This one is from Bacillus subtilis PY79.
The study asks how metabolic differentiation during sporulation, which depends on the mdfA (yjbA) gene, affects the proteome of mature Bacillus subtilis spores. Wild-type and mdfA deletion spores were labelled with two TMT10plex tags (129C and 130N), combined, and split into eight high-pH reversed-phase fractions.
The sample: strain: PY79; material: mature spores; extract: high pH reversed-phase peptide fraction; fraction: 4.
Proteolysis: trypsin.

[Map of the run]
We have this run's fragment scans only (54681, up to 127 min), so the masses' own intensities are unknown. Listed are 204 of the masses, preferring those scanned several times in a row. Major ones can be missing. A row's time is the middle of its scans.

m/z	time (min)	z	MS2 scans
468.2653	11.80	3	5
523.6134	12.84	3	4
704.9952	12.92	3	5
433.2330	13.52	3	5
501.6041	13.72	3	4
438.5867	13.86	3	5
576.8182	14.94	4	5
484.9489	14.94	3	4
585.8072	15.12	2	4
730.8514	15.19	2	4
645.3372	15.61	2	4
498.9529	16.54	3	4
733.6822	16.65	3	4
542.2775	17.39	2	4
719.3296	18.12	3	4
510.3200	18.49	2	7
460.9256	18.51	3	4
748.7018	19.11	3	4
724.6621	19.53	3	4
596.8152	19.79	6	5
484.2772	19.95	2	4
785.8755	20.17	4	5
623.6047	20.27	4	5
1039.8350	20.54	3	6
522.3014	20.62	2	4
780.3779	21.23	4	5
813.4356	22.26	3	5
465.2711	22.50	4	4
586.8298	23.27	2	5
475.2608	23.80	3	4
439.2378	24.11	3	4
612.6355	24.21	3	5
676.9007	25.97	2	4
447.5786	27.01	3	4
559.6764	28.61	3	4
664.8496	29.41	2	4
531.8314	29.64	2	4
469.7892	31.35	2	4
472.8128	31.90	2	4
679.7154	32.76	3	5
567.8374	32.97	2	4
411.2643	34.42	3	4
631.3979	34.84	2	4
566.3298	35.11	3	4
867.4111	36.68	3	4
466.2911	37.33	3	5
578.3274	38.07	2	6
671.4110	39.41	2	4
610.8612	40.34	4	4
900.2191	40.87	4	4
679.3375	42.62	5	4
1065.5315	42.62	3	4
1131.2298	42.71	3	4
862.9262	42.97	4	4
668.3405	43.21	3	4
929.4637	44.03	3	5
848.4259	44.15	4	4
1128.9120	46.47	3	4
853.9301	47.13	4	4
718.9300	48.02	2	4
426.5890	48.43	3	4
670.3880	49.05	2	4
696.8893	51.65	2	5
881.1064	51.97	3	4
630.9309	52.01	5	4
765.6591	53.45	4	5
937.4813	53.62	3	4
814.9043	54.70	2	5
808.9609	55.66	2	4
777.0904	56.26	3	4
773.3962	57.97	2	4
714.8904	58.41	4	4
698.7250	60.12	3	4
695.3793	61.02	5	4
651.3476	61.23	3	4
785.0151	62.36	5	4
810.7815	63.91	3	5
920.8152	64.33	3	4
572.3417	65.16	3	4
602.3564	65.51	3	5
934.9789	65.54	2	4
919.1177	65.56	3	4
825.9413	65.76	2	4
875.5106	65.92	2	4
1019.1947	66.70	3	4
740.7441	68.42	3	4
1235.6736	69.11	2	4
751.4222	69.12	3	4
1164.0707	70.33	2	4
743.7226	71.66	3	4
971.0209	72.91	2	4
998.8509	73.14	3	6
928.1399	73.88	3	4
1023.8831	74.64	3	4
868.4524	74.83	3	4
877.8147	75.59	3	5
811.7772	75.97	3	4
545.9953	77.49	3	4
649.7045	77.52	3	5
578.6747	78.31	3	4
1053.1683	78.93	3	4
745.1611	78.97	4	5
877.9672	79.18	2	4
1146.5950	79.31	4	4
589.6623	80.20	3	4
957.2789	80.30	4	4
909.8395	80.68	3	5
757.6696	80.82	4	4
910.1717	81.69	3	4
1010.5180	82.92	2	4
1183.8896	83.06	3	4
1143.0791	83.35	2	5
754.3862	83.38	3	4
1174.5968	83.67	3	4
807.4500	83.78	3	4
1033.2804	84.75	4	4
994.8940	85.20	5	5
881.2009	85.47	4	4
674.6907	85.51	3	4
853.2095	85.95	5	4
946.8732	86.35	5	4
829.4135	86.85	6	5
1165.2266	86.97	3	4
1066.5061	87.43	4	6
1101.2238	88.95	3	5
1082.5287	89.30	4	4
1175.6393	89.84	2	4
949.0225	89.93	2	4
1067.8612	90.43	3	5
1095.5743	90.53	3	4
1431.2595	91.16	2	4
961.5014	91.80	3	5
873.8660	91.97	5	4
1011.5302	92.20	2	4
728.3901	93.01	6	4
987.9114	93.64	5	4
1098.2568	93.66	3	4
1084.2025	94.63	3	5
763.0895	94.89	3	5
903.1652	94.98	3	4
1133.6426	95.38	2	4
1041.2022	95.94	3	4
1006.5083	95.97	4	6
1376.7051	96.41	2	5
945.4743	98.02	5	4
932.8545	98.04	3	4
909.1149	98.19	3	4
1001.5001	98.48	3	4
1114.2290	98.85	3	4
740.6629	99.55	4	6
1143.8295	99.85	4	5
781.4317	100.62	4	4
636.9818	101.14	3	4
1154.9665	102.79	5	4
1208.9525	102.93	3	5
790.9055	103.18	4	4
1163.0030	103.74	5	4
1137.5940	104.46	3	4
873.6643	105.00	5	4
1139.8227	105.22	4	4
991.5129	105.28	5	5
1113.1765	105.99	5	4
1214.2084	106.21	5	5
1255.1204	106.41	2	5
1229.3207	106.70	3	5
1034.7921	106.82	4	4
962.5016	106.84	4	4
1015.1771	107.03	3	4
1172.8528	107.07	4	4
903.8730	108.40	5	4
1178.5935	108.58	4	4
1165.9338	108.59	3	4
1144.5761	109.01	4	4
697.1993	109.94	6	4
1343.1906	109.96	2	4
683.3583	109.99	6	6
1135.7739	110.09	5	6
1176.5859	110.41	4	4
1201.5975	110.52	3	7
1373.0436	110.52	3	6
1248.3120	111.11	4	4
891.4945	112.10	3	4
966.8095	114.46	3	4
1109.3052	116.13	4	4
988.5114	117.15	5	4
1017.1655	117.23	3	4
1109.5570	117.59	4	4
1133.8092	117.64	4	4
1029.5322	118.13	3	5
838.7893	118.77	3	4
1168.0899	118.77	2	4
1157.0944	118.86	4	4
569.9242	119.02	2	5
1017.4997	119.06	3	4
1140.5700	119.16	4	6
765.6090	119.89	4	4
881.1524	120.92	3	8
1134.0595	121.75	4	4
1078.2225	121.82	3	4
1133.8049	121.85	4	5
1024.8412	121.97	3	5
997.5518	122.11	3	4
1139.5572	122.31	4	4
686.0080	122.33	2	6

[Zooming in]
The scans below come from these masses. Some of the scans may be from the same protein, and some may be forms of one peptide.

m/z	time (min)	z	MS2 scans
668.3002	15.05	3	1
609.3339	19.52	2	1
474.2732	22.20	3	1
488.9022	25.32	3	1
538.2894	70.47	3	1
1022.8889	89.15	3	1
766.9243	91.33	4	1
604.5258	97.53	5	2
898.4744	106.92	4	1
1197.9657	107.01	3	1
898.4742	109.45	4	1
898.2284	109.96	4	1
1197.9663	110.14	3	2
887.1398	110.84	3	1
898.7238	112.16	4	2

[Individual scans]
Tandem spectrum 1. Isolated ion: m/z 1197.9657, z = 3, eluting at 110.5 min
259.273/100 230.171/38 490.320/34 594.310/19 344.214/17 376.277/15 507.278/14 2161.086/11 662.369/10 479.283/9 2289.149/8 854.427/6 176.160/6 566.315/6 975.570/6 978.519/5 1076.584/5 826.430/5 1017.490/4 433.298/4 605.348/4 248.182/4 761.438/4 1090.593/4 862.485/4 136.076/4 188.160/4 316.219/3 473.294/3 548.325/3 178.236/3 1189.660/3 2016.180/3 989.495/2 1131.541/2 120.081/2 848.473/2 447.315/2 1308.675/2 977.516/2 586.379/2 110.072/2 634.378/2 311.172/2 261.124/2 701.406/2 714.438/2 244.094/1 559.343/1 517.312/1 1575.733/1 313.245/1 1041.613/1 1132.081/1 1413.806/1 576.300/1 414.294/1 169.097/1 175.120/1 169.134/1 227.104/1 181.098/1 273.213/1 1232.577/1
Explained peaks: 376.277 = y1 +K(tmt); 490.320 = y2 +N; 605.348 = y3 +N(deam); 662.369 = y4 +G; 761.438 = y5 +V; 862.485 = y6 +T; 975.570 = y7 +L; 1090.593 = y8 +D; 1189.660 = y9 +V; 2016.180 = y14; 344.214 = b1 +(tmt)-N; 507.278 = b2 +Y; 594.310 = b3 +S; 854.427 = b5 +PY; 1017.490 = b6 +Y; 1131.541 = b7 +N; 1232.577 = b8 +T; 1575.733 = b11 +IDD; 2161.086 = b14 +LK(tmt)D; 2289.149 = b15 +Q; 1308.675 = b18(2+) +IVD; 473.294 = y2-NH3; 576.300 = b3-H2O; 316.219 = a1; 479.283 = a2; 566.315 = a3; 826.430 = a5; 989.495 = a6; 244.094 = internal DQ; 261.124 = internal PY; 586.379 = internal DLK(tmt); 701.406 = internal DDLK(tmt); 714.438 = internal LK(tmt)DQ; 136.076 = Imm-Y; 230.171 = intact tag
Likeliest peptide: (tmt)-NYSPYYNTIDDLK(tmt)DQIVDLTVGN(deam)NK(tmt) picked at isotope +1
Confidence: highly likely
Protein: Keratin, type I cytoskeletal 9 (KRT9, P35527, Homo sapiens) (or a close relative), a common contaminant

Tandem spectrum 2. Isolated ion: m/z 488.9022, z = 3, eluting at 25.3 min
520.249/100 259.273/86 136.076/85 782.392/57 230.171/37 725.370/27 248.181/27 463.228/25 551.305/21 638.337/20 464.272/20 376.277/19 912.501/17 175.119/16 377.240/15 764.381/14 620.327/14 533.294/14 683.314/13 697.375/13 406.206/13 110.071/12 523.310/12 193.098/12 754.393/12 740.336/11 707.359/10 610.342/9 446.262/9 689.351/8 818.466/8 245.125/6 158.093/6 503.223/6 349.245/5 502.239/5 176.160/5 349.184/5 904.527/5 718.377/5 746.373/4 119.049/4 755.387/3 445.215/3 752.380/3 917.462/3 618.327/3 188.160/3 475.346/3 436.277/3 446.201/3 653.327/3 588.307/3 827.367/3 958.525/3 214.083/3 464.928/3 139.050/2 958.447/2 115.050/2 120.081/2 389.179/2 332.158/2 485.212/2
Explained peaks: 175.119 = y1 +R; 349.184 = y3 +SS; 406.206 = y4 +G; 463.228 = y5 +G; 520.249 = y6 +G; 683.314 = y7 +Y; 740.336 = y8 +G; 827.367 = y9 +S; 377.240 = b1 +(tmt)-F; 464.272 = b2 +S; 551.305 = b3 +S; 638.337 = b4 +S; 725.370 = b5 +S; 782.392 = b6 +G; 158.093 = y1-NH3; 245.125 = y2-NH3; 332.158 = y3-NH3; 389.179 = y4-NH3; 445.215 = y5-H2O; 446.201 = y5-NH3; 502.239 = y6-H2O; 503.223 = y6-NH3; 446.262 = b2-H2O; 533.294 = b3-H2O; 620.327 = b4-H2O; 707.359 = b5-H2O; 764.381 = b6-H2O; 349.245 = a1; 436.277 = a2; 523.310 = a3; 610.342 = a4; 697.375 = a5; 754.393 = a6; 115.050 = internal GG; 120.081 = Imm-F; 136.076 = Imm-Y; 230.171 = intact tag
Likeliest peptide: (tmt)-FSSSSGYGGGSSR
Confidence: almost certain
Protein: Keratin, type I cytoskeletal 9 (KRT9, P35527, Homo sapiens) (or a close relative), a common contaminant

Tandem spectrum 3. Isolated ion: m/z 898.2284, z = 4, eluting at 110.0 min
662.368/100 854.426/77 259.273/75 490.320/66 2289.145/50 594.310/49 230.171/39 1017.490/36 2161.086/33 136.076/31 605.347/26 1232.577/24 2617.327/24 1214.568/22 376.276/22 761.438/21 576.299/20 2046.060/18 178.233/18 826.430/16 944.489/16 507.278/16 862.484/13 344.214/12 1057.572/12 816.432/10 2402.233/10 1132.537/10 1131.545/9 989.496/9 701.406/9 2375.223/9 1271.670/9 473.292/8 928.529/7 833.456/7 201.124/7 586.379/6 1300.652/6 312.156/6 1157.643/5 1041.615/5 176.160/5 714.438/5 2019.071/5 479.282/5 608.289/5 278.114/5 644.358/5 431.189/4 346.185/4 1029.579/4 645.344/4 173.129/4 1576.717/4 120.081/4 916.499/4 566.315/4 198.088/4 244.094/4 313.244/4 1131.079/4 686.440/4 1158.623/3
Explained peaks: 376.276 = y1 +K(tmt); 490.320 = y2 +N; 344.214 = b1 +(tmt)-N; 507.278 = b2 +Y; 594.310 = b3 +S; 854.426 = b5 +PY; 1017.490 = b6 +Y; 1232.577 = b8 +NT; 2046.060 = b13; 2161.086 = b14 +D; 2289.145 = b15 +Q; 2402.233 = b16 +I; 473.292 = y2-NH3; 644.358 = y4-NH3; 576.299 = b3-H2O; 1214.568 = b8-H2O; 479.282 = a2; 566.315 = a3; 826.430 = a5; 989.496 = a6; 173.129 = internal TV-CO; 201.124 = internal TV; 244.094 = internal DQ; 278.114 = internal YN; 586.379 = internal DLK(tmt); 701.406 = internal DDLK(tmt); 714.438 = internal LK(tmt)DQ; 136.076 = Imm-Y; 230.171 = intact tag
Likeliest peptide: (tmt)-NYSPYYNTIDDLK(tmt)DQIVDLTVGNNK(tmt)
Confidence: almost certain
Protein: Keratin, type I cytoskeletal 9 (KRT9, P35527, Homo sapiens) (or a close relative), a common contaminant

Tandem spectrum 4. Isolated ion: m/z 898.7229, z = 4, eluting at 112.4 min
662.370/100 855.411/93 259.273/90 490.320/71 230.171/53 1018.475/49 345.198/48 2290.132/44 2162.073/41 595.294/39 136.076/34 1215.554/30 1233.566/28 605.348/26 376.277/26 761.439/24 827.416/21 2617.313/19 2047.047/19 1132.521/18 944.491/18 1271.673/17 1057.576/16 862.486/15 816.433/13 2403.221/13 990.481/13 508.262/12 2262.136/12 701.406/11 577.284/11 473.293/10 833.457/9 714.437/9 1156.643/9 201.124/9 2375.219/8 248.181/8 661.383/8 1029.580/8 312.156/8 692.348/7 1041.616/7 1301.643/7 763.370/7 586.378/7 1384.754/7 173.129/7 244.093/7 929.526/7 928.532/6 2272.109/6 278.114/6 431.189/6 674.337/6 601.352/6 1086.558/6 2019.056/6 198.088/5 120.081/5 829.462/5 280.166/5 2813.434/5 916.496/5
Explained peaks: 376.277 = y1 +K(tmt); 490.320 = y2 +N; 605.348 = y3 +N(deam); 662.370 = y4 +G; 761.439 = y5 +V; 862.486 = y6 +T; 345.198 = b1 +(tmt)-N(deam); 508.262 = b2 +Y; 595.294 = b3 +S; 692.348 = b4 +P; 855.411 = b5 +Y; 1018.475 = b6 +Y; 1132.521 = b7 +N; 1233.566 = b8 +T; 2047.047 = b13; 2162.073 = b14 +D; 2290.132 = b15 +Q; 2403.221 = b16 +I; 2617.313 = b18 +VD; 473.293 = y2-NH3; 577.284 = b3-H2O; 674.337 = b4-H2O; 1215.554 = b8-H2O; 2272.109 = b15-H2O; 2813.434 = b20-H2O; 827.416 = a5; 990.481 = a6; 2019.056 = a13; 2262.136 = a15; 2375.219 = a16; 173.129 = internal TV-CO; 201.124 = internal TV; 244.093 = internal DQ; 278.114 = internal YN; 586.378 = internal DLK(tmt); 601.352 = internal K(tmt)DQ; 701.406 = internal DDLK(tmt); 714.437 = internal LK(tmt)DQ; 136.076 = Imm-Y; 230.171 = intact tag
Likeliest peptide: (tmt)-N(deam)YSPYYNTIDDLK(tmt)DQIVDLTVGN(deam)NK(tmt)
Confidence: almost certain
Protein: Keratin, type I cytoskeletal 9 (KRT9, P35527, Homo sapiens) (or a close relative), a common contaminant

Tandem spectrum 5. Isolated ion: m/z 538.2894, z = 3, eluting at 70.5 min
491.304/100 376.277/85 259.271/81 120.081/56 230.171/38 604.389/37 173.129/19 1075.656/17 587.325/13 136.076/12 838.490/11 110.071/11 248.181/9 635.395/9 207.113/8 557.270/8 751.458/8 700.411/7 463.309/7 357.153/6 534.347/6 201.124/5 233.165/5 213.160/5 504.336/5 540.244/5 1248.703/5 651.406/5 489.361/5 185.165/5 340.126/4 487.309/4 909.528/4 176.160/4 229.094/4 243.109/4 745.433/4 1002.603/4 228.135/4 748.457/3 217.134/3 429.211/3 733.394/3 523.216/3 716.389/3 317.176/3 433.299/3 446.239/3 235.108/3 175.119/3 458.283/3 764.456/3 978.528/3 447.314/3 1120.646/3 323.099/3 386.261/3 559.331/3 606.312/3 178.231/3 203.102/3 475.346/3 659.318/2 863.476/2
Explained peaks: no ion series assigned
Likeliest peptide: no peptide assigned

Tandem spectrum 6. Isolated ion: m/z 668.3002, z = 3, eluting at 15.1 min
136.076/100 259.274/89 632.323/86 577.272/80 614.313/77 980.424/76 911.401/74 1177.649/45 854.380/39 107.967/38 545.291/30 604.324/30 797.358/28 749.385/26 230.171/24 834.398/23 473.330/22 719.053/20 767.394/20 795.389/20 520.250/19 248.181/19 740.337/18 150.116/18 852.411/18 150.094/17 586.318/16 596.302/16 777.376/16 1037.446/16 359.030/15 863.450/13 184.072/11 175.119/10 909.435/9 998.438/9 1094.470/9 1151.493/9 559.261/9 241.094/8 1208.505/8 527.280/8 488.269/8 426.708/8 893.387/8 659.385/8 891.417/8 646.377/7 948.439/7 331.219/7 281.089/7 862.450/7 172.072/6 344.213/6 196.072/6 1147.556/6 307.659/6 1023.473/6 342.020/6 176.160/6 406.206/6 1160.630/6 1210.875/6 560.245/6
Explained peaks: 175.119 = y1 +R; 406.206 = y4 +SGS; 520.250 = y6 +GG; 577.272 = y7 +G; 740.337 = y8 +Y; 797.358 = y9 +G; 854.380 = y10 +G; 911.401 = y11 +G; 980.424 = y12 +S(-h2o); 1037.446 = y13 +G; 1094.470 = y14 +G; 1151.493 = y15 +G; 1208.505 = y16 +G; 344.213 = b2 +(tmt)-GG; 488.269 = b4 +SG; 545.291 = b5 +G; 632.323 = b6 +S; 795.389 = b7 +Y; 852.411 = b8 +G; 909.435 = b9 +G; 1023.473 = b11 +GG; 559.261 = y7-H2O; 560.245 = y7-NH3; 893.387 = y11-H2O; 527.280 = b5-H2O; 614.313 = b6-H2O; 777.376 = b7-H2O; 834.398 = b8-H2O; 891.417 = b9-H2O; 948.439 = b10-H2O; 767.394 = a7; 172.072 = internal GGG; 184.072 = internal GGS(-h2o); 241.094 = internal GGGS(-h2o); 136.076 = Imm-Y; 230.171 = intact tag
Likeliest peptide: (tmt)-GGSGGSYGGGGS(-h2o)GGGYGGGSGSR
Confidence: highly likely
Protein: Keratin, type I cytoskeletal 9 (KRT9, P35527, Homo sapiens) (or a close relative), a common contaminant

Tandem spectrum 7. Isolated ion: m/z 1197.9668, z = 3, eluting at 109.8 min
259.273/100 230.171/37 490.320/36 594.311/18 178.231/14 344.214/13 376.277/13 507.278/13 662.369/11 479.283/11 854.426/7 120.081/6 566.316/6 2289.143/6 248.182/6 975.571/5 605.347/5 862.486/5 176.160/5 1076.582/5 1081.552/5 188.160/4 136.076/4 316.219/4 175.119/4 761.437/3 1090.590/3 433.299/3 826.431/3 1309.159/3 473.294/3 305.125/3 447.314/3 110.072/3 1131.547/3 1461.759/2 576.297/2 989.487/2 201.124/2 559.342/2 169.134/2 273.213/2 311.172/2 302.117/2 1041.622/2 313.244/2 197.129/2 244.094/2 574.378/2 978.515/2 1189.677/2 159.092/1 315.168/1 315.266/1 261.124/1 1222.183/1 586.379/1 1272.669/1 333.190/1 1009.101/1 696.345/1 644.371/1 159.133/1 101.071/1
Explained peaks: 376.277 = y1 +K(tmt); 490.320 = y2 +N; 605.347 = y3 +N(deam); 662.369 = y4 +G; 761.437 = y5 +V; 862.486 = y6 +T; 975.571 = y7 +L; 1090.590 = y8 +D; 1189.677 = y9 +V; 344.214 = b1 +(tmt)-N; 507.278 = b2 +Y; 594.311 = b3 +S; 854.426 = b5 +PY; 2289.143 = b15; 473.294 = y2-NH3; 1222.183 = y18-NH3(2+); 576.297 = b3-H2O; 316.219 = a1; 479.283 = a2; 566.316 = a3; 826.431 = a5; 201.124 = internal TV; 244.094 = internal DQ; 261.124 = internal PY; 586.379 = internal DLK(tmt); 101.071 = Imm-Q; 136.076 = Imm-Y; 230.171 = intact tag
Likeliest peptide: (tmt)-NYSPYYNTIDDLK(tmt)DQIVDLTVGN(deam)NK(tmt) picked at isotope +1
Confidence: more likely than not
Other possibilities: (tmt)-NYSPYYN(deam)TIDDLK(tmt)DQIVDLTVGN(deam)NK(tmt) [less likely]
Protein: Keratin, type I cytoskeletal 9 (KRT9, P35527, Homo sapiens) (or a close relative), a common contaminant, if the peptide is right

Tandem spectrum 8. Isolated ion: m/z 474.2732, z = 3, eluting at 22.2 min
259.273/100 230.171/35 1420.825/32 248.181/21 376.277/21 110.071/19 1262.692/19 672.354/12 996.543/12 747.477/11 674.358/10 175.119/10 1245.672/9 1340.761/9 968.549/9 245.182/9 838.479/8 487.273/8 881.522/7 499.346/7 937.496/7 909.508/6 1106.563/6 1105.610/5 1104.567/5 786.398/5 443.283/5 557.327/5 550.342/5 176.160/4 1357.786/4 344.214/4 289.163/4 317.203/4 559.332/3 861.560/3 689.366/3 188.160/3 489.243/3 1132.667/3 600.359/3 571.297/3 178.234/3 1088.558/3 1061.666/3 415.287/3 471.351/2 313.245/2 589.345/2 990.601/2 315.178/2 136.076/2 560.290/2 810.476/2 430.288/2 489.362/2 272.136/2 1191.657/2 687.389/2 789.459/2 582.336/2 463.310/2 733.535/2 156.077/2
Explained peaks: 175.119 = y1 +R; 289.163 = y2 +N; 747.477 = y4 +TK(tmt); 317.203 = b1 +(tmt)-S; 430.288 = b2 +L; 559.332 = b3 +E; 674.358 = b4 +D; 1132.667 = b6 +TK(tmt); 272.136 = y2-NH3; 487.273 = y6-H2O(2+); 1420.825 = precursor; 230.171 = intact tag
Likeliest peptide: (tmt)-SLEDTK(tmt)NR
Confidence: highly likely
Protein: Keratin, type I cytoskeletal 9 (KRT9, P35527, Homo sapiens) (or a close relative), a common contaminant

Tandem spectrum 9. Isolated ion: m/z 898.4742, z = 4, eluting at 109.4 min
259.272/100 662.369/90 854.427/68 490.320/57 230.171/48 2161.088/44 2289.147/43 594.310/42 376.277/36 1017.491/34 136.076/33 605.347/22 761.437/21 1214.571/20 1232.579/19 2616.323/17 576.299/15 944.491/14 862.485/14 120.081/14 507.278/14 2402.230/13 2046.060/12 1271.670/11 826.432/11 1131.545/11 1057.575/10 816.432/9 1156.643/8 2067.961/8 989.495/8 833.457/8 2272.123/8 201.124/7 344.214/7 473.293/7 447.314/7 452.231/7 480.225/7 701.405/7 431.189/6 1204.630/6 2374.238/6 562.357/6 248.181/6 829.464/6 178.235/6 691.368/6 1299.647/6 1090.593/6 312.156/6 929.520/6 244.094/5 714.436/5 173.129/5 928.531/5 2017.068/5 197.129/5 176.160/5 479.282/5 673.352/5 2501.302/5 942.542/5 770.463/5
Relative to scan 4, the neutral mass is about 0.99 Da lighter. The peaks in common include that scan's y1, y2, y3, y4, y5 and y6. Moved by the same mass: scan 4's b2 to 507.278, b3 to 594.310, b4 to 691.368, b5 to 854.427, b6 to 1017.491.
Explained peaks: 376.277 = y1 +K(tmt); 490.320 = y2 +N; 605.347 = y3 +N(deam); 662.369 = y4 +G; 761.437 = y5 +V; 862.485 = y6 +T; 1090.593 = y8 +DL; 344.214 = b1 +(tmt)-N; 507.278 = b2 +Y; 594.310 = b3 +S; 691.368 = b4 +P; 854.427 = b5 +Y; 1017.491 = b6 +Y; 1232.579 = b8 +NT; 2046.060 = b13; 2161.088 = b14 +D; 2289.147 = b15 +Q; 2402.230 = b16 +I; 2501.302 = b17 +V; 2616.323 = b18 +D; 473.293 = y2-NH3; 576.299 = b3-H2O; 673.352 = b4-H2O; 1214.571 = b8-H2O; 2272.123 = b15-NH3; 479.282 = a2; 826.432 = a5; 989.495 = a6; 2374.238 = a16; 173.129 = internal TV-CO; 201.124 = internal TV; 244.094 = internal DQ; 701.405 = internal DDLK(tmt); 714.436 = internal LK(tmt)DQ; 136.076 = Imm-Y; 230.171 = intact tag
Likeliest peptide: (tmt)-NYSPYYNTIDDLK(tmt)DQIVDLTVGN(deam)NK(tmt)
Confidence: almost certain
Protein: Keratin, type I cytoskeletal 9 (KRT9, P35527, Homo sapiens) (or a close relative), a common contaminant

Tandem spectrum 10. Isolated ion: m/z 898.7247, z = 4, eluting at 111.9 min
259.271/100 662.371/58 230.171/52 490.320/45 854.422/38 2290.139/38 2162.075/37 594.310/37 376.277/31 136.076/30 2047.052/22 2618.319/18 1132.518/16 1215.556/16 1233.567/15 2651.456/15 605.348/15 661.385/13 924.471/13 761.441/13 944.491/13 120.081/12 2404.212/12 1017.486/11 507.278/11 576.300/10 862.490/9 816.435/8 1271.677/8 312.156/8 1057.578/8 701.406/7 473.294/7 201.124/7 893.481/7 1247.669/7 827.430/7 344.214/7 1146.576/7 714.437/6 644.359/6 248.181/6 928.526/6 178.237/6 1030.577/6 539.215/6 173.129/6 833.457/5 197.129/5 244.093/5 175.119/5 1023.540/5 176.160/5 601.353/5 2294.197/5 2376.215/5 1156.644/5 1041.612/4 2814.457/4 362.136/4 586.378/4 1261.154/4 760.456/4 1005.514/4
The same precursor as scan 4 and at about the same time. A modification may sit on another residue here, which would move the fragments between the two sites. The peaks in common include that scan's b14, b15, y1, y2, y3, y4, y5 and y6.
Explained peaks: 376.277 = y1 +K(tmt); 490.320 = y2 +N; 605.348 = y3 +N(deam); 662.371 = y4 +G; 761.441 = y5 +V; 862.490 = y6 +T; 344.214 = b1 +(tmt)-N; 507.278 = b2 +Y; 594.310 = b3 +S; 854.422 = b5 +PY; 1017.486 = b6 +Y; 1132.518 = b7 +N(deam); 1233.567 = b8 +T; 2047.052 = b13; 2162.075 = b14 +D; 2290.139 = b15 +Q; 473.294 = y2-NH3; 644.359 = y4-H2O; 576.300 = b3-H2O; 1215.556 = b8-H2O; 173.129 = internal TV-CO; 201.124 = internal TV; 244.093 = internal DQ; 539.215 = internal PYYN(deam); 586.378 = internal DLK(tmt); 601.353 = internal K(tmt)DQ; 701.406 = internal DDLK(tmt); 714.437 = internal LK(tmt)DQ; 136.076 = Imm-Y; 230.171 = intact tag
Likeliest peptide: (tmt)-NYSPYYN(deam)TIDDLK(tmt)DQIVDLTVGN(deam)NK(tmt)
Confidence: almost certain
Protein: Keratin, type I cytoskeletal 9 (KRT9, P35527, Homo sapiens) (or a close relative), a common contaminant

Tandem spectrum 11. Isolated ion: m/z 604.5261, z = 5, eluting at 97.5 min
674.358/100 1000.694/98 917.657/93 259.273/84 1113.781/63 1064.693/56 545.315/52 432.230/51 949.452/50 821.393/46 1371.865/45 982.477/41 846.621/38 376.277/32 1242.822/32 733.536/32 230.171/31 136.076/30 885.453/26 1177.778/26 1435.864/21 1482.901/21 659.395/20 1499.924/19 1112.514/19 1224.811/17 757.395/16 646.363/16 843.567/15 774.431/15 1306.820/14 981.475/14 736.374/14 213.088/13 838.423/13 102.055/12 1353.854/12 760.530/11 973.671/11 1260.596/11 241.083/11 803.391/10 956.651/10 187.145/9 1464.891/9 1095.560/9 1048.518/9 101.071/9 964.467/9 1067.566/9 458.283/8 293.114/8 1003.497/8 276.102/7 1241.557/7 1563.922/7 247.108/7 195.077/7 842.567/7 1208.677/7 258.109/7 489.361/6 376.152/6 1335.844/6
Explained peaks: 376.277 = y1 +K(tmt); 733.536 = y2 +K(tmt); 846.621 = y3 +L; 917.657 = y4 +A; 1064.693 = y5 +M(ox); 1177.778 = y6 +L; 1306.820 = y7 +E; 1435.864 = y8 +E; 1563.922 = y9 +Q; 432.230 = b2 +(tmt)-SD; 545.315 = b3 +L; 674.358 = b4 +E; 821.393 = b5 +M(ox); 949.452 = b6 +Q; 1112.514 = b7 +Y; 1241.557 = b8 +E; 1000.694 = y5-CH4SO; 1113.781 = y6-CH4SO; 1242.822 = y7-CH4SO; 1371.865 = y8-CH4SO; 1499.924 = y9-CH4SO; 757.395 = b5-CH4SO; 803.391 = b5-H2O; 885.453 = b6-CH4SO; 1048.518 = b7-CH4SO; 646.363 = a4; 258.109 = internal QE; 276.102 = internal M(ox)Q; 293.114 = internal YE; 101.071 = Imm-Q; 102.055 = Imm-E; 136.076 = Imm-Y; 230.171 = intact tag
Likeliest peptide: (tmt)-SDLEM(ox)QYETLQEELM(ox)ALK(tmt)K(tmt)
Confidence: almost certain
Protein: Keratin, type I cytoskeletal 9 (KRT9, P35527, Homo sapiens) (or a close relative), a common contaminant

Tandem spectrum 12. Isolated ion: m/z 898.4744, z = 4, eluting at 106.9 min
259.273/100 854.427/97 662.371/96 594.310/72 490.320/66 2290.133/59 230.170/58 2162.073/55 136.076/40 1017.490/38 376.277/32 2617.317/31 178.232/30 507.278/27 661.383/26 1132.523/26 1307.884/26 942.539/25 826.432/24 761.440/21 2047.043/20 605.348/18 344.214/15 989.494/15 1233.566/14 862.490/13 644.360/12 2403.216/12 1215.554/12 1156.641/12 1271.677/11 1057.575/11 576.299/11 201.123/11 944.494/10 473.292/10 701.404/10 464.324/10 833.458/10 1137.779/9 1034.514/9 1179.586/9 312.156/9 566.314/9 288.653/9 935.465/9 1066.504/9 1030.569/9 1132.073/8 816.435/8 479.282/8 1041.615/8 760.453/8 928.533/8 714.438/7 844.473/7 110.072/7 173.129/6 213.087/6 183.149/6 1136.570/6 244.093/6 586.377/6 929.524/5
Explained peaks: 376.277 = y1 +K(tmt); 490.320 = y2 +N; 661.383 = y4 +GN; 760.453 = y5 +V; 344.214 = b1 +(tmt)-N; 507.278 = b2 +Y; 594.310 = b3 +S; 854.427 = b5 +PY; 1017.490 = b6 +Y; 1132.523 = b7 +N(deam); 1233.566 = b8 +T; 2047.043 = b13; 2162.073 = b14 +D; 2290.133 = b15 +Q; 2403.216 = b16 +I; 2617.317 = b18 +VD; 473.292 = y2-NH3; 644.360 = y4-NH3; 844.473 = y6-NH3; 576.299 = b3-H2O; 1215.554 = b8-H2O; 1136.570 = b15-H2O(2+); 479.282 = a2; 566.314 = a3; 826.432 = a5; 989.494 = a6; 173.129 = internal TV-CO; 201.123 = internal TV; 244.093 = internal DQ; 586.377 = internal DLK(tmt); 701.404 = internal DDLK(tmt); 714.438 = internal LK(tmt)DQ; 136.076 = Imm-Y; 230.170 = intact tag
Likeliest peptide: (tmt)-NYSPYYN(deam)TIDDLK(tmt)DQIVDLTVGNNK(tmt)
Confidence: about even
Other possibilities: (tmt)-NYSPYYNTIDDLK(tmt)DQIVDLTVGN(deam)NK(tmt) [about even]
Protein: Keratin, type I cytoskeletal 9 (KRT9, P35527, Homo sapiens) (or a close relative), a common contaminant

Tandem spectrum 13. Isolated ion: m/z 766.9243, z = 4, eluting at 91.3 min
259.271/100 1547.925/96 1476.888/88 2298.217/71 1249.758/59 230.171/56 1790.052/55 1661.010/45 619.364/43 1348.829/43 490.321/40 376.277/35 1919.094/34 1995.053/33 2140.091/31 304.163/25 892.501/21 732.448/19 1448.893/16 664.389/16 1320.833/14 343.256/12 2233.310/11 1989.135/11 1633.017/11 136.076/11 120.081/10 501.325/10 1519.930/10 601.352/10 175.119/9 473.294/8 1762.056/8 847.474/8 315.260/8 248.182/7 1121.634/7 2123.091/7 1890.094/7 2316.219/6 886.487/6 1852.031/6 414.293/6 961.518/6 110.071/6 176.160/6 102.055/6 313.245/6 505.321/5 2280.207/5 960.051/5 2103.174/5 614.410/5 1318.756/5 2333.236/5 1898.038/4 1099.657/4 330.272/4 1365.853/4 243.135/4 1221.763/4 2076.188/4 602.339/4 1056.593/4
Explained peaks: 376.277 = y1 +K(tmt); 490.321 = y2 +N; 619.364 = y3 +E; 732.448 = y4 +L; 847.474 = y5 +D; 961.518 = y6 +N; 343.256 = b1 +(tmt)-L; 414.293 = b2 +A; 501.325 = b3 +S; 664.389 = b4 +Y; 892.501 = b6 +LD; 1249.758 = b7 +K(tmt); 1348.829 = b8 +V; 1476.888 = b9 +Q; 1547.925 = b10 +A; 1661.010 = b11 +L; 1790.052 = b12 +E; 1919.094 = b13 +E; 960.051 = b13(2+); 2333.236 = b17; 473.294 = y2-NH3; 601.352 = y3-H2O; 602.339 = y3-NH3; 2316.219 = b17-NH3; 315.260 = a1; 1221.763 = a7; 1320.833 = a8; 1448.893 = a9; 1519.930 = a10; 1633.017 = a11; 1762.056 = a12; 243.135 = internal LE; 102.055 = Imm-E; 136.076 = Imm-Y; 230.171 = intact tag
Likeliest peptide: (tmt)-LASYLDK(tmt)VQALEEANNDLENK(tmt)
Confidence: almost certain
Protein: Keratin, type I cytoskeletal 9 (KRT9, P35527, Homo sapiens) (or a close relative), a common contaminant

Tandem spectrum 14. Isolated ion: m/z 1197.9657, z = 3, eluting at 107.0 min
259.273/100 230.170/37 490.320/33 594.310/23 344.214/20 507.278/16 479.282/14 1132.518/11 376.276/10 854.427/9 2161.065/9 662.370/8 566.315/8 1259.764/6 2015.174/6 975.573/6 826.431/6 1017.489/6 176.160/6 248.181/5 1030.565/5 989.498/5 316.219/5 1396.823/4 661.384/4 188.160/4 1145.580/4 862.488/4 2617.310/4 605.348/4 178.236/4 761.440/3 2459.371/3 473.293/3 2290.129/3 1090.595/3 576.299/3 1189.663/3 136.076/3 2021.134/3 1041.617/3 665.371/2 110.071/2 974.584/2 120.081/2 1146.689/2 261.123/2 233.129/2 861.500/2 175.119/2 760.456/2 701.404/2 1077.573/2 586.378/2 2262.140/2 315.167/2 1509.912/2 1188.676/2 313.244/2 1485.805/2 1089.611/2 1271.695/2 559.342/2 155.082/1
Same neutral mass as scan 10, at another charge, but 5 min earlier. Recurring here: that scan's b7, b15, y1, y2, y3, y4, y5 and y6.
Explained peaks: 376.276 = y1 +K(tmt); 490.320 = y2 +N; 605.348 = y3 +N(deam); 662.370 = y4 +G; 761.440 = y5 +V; 862.488 = y6 +T; 975.573 = y7 +L; 1090.595 = y8 +D; 1189.663 = y9 +V; 344.214 = b1 +(tmt)-N; 507.278 = b2 +Y; 594.310 = b3 +S; 854.427 = b5 +PY; 1017.489 = b6 +Y; 1132.518 = b7 +N(deam); 2290.129 = b15; 1145.580 = b15(2+); 2617.310 = b18 +IVD; 473.293 = y2-NH3; 576.299 = b3-H2O; 316.219 = a1; 479.282 = a2; 566.315 = a3; 826.431 = a5; 989.498 = a6; 2262.140 = a15; 233.129 = internal PY-CO; 261.123 = internal PY; 586.378 = internal DLK(tmt); 701.404 = internal DDLK(tmt); 136.076 = Imm-Y; 230.170 = intact tag
Likeliest peptide: (tmt)-NYSPYYN(deam)TIDDLK(tmt)DQIVDLTVGN(deam)NK(tmt)
Confidence: more likely than not
Other possibilities: (tmt)-NYSPYYN(deam)TIDDLK(tmt)DQIVDLTVGNNK(tmt) picked at isotope +1 [less likely]
Protein: Keratin, type I cytoskeletal 9 (KRT9, P35527, Homo sapiens) (or a close relative), a common contaminant

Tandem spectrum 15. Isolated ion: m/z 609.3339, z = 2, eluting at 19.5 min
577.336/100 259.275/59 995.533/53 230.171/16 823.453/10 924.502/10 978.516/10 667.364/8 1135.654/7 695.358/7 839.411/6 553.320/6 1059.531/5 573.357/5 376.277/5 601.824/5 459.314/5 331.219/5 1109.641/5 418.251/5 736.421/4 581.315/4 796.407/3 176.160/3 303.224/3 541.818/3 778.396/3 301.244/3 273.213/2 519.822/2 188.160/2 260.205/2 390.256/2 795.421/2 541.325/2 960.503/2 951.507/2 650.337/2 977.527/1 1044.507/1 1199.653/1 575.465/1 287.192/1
Explained peaks: no ion series assigned
Likeliest peptide: unidentified

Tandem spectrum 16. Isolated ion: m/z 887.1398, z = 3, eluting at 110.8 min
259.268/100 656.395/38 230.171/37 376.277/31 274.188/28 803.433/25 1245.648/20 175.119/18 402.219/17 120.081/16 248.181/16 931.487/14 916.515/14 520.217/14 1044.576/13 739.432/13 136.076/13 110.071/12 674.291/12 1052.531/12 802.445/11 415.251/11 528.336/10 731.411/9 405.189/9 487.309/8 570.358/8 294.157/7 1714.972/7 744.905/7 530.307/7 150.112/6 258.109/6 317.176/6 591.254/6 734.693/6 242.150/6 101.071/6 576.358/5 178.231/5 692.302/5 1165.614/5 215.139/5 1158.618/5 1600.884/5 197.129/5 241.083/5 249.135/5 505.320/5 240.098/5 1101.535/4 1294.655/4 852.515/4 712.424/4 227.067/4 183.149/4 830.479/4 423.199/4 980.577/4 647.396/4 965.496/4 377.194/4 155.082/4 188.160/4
Explained peaks: 175.119 = y1 +R; 274.188 = y2 +V; 731.411 = y6; 802.445 = y7 +A; 931.487 = y8 +E; 1158.618 = y10 +NL; 1245.648 = y11 +S; 415.251 = b2 +(tmt)-GQ; 528.336 = b3 +L; 656.395 = b4 +Q; 803.433 = b5 +M(ox); 916.515 = b6 +I; 1044.576 = b7 +Q; 739.432 = b5-CH4SO; 852.515 = b6-CH4SO; 980.577 = b7-CH4SO; 101.071 = Imm-Q; 230.171 = intact tag
Likeliest peptide: (tmt)-GQLQM(ox)IQEQISNLEAQITDVR
Confidence: almost certain
Protein: Keratin, type I cytoskeletal 9 (KRT9, P35527, Homo sapiens) (or a close relative), a common contaminant

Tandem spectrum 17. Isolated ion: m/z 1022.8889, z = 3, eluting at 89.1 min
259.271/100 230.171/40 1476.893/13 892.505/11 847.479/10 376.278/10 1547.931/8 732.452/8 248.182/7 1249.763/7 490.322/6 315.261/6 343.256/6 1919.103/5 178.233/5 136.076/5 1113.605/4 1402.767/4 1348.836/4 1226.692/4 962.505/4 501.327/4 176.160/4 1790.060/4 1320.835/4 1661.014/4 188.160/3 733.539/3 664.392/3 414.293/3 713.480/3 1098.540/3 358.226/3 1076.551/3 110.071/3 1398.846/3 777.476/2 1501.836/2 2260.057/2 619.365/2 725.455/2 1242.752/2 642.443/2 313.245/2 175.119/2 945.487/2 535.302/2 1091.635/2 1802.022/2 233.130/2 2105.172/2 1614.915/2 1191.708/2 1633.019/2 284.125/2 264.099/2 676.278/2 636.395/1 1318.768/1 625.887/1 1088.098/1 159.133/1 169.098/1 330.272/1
Explained peaks: 376.278 = y1 +K(tmt); 490.322 = y2 +N; 619.365 = y3 +E; 732.452 = y4 +L; 847.479 = y5 +D; 962.505 = y6 +N(deam); 1076.551 = y7 +N; 343.256 = b1 +(tmt)-L; 414.293 = b2 +A; 501.327 = b3 +S; 664.392 = b4 +Y; 777.476 = b5 +L; 892.505 = b6 +D; 1249.763 = b7 +K(tmt); 1348.836 = b8 +V; 1476.893 = b9 +Q; 1547.931 = b10 +A; 1661.014 = b11 +L; 1790.060 = b12 +E; 1919.103 = b13 +E; 945.487 = y6-NH3; 315.261 = a1; 636.395 = a4; 1320.835 = a8; 1633.019 = a11; 136.076 = Imm-Y; 230.171 = intact tag
Likeliest peptide: (tmt)-LASYLDK(tmt)VQALEEANN(deam)DLENK(tmt) picked at isotope +1
Confidence: about even
Other possibilities: (tmt)-LASYLDK(tmt)VQALEEAN(deam)N(deam)DLENK(tmt) [less likely]
Protein: Keratin, type I cytoskeletal 9 (KRT9, P35527, Homo sapiens) (or a close relative), a common contaminant, if the peptide is right

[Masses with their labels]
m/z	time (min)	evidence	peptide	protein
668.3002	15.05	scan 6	(tmt)-GGSGGSYGGGGS(-h2o)GGGYGGGSGSR	KRT9 of Homo sapiens (or a close relative), a contaminant
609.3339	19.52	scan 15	unlabelled	-
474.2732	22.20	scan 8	(tmt)-SLEDTK(tmt)NR	KRT9 of Homo sapiens (or a close relative), a contaminant
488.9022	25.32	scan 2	(tmt)-FSSSSGYGGGSSR	KRT9 of Homo sapiens (or a close relative), a contaminant
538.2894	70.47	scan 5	unlabelled	-
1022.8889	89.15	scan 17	(tmt)-LASYLDK(tmt)VQALEEANN(deam)DLENK(tmt) picked at isotope +1 (only a guess)	KRT9 of Homo sapiens (or a close relative), a contaminant, if the peptide is right
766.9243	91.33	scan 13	(tmt)-LASYLDK(tmt)VQALEEANNDLENK(tmt)	KRT9 of Homo sapiens (or a close relative), a contaminant
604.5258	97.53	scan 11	(tmt)-SDLEM(ox)QYETLQEELM(ox)ALK(tmt)K(tmt)	KRT9 of Homo sapiens (or a close relative), a contaminant
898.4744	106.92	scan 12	(tmt)-NYSPYYN(deam)TIDDLK(tmt)DQIVDLTVGNNK(tmt) (site uncertain)	KRT9 of Homo sapiens (or a close relative), a contaminant
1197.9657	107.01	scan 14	(tmt)-NYSPYYN(deam)TIDDLK(tmt)DQIVDLTVGN(deam)NK(tmt) (uncertain)	KRT9 of Homo sapiens (or a close relative), a contaminant
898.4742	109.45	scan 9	(tmt)-NYSPYYNTIDDLK(tmt)DQIVDLTVGN(deam)NK(tmt)	KRT9 of Homo sapiens (or a close relative), a contaminant
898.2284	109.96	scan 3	(tmt)-NYSPYYNTIDDLK(tmt)DQIVDLTVGNNK(tmt)	KRT9 of Homo sapiens (or a close relative), a contaminant
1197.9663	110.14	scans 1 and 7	(tmt)-NYSPYYNTIDDLK(tmt)DQIVDLTVGN(deam)NK(tmt) picked at isotope +1	KRT9 of Homo sapiens (or a close relative), a contaminant
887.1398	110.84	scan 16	(tmt)-GQLQM(ox)IQEQISNLEAQITDVR	KRT9 of Homo sapiens (or a close relative), a contaminant
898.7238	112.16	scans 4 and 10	(tmt)-N(deam)YSPYYNTIDDLK(tmt)DQIVDLTVGN(deam)NK(tmt)	KRT9 of Homo sapiens (or a close relative), a contaminant

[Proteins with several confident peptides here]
- Scans 1, 2, 3, 4, 6, 8, 9, 10, 11, 12, 13, 14 and 16: 7 peptides of Keratin, type I cytoskeletal 9 (KRT9, P35527, Homo sapiens), a common contaminant. These scans cover residues 47-59, 164-184, 200-224, 272-290, 397-404, 407-427 and 491-513 of its 623 residues. Scans 7 and 17 may belong here too.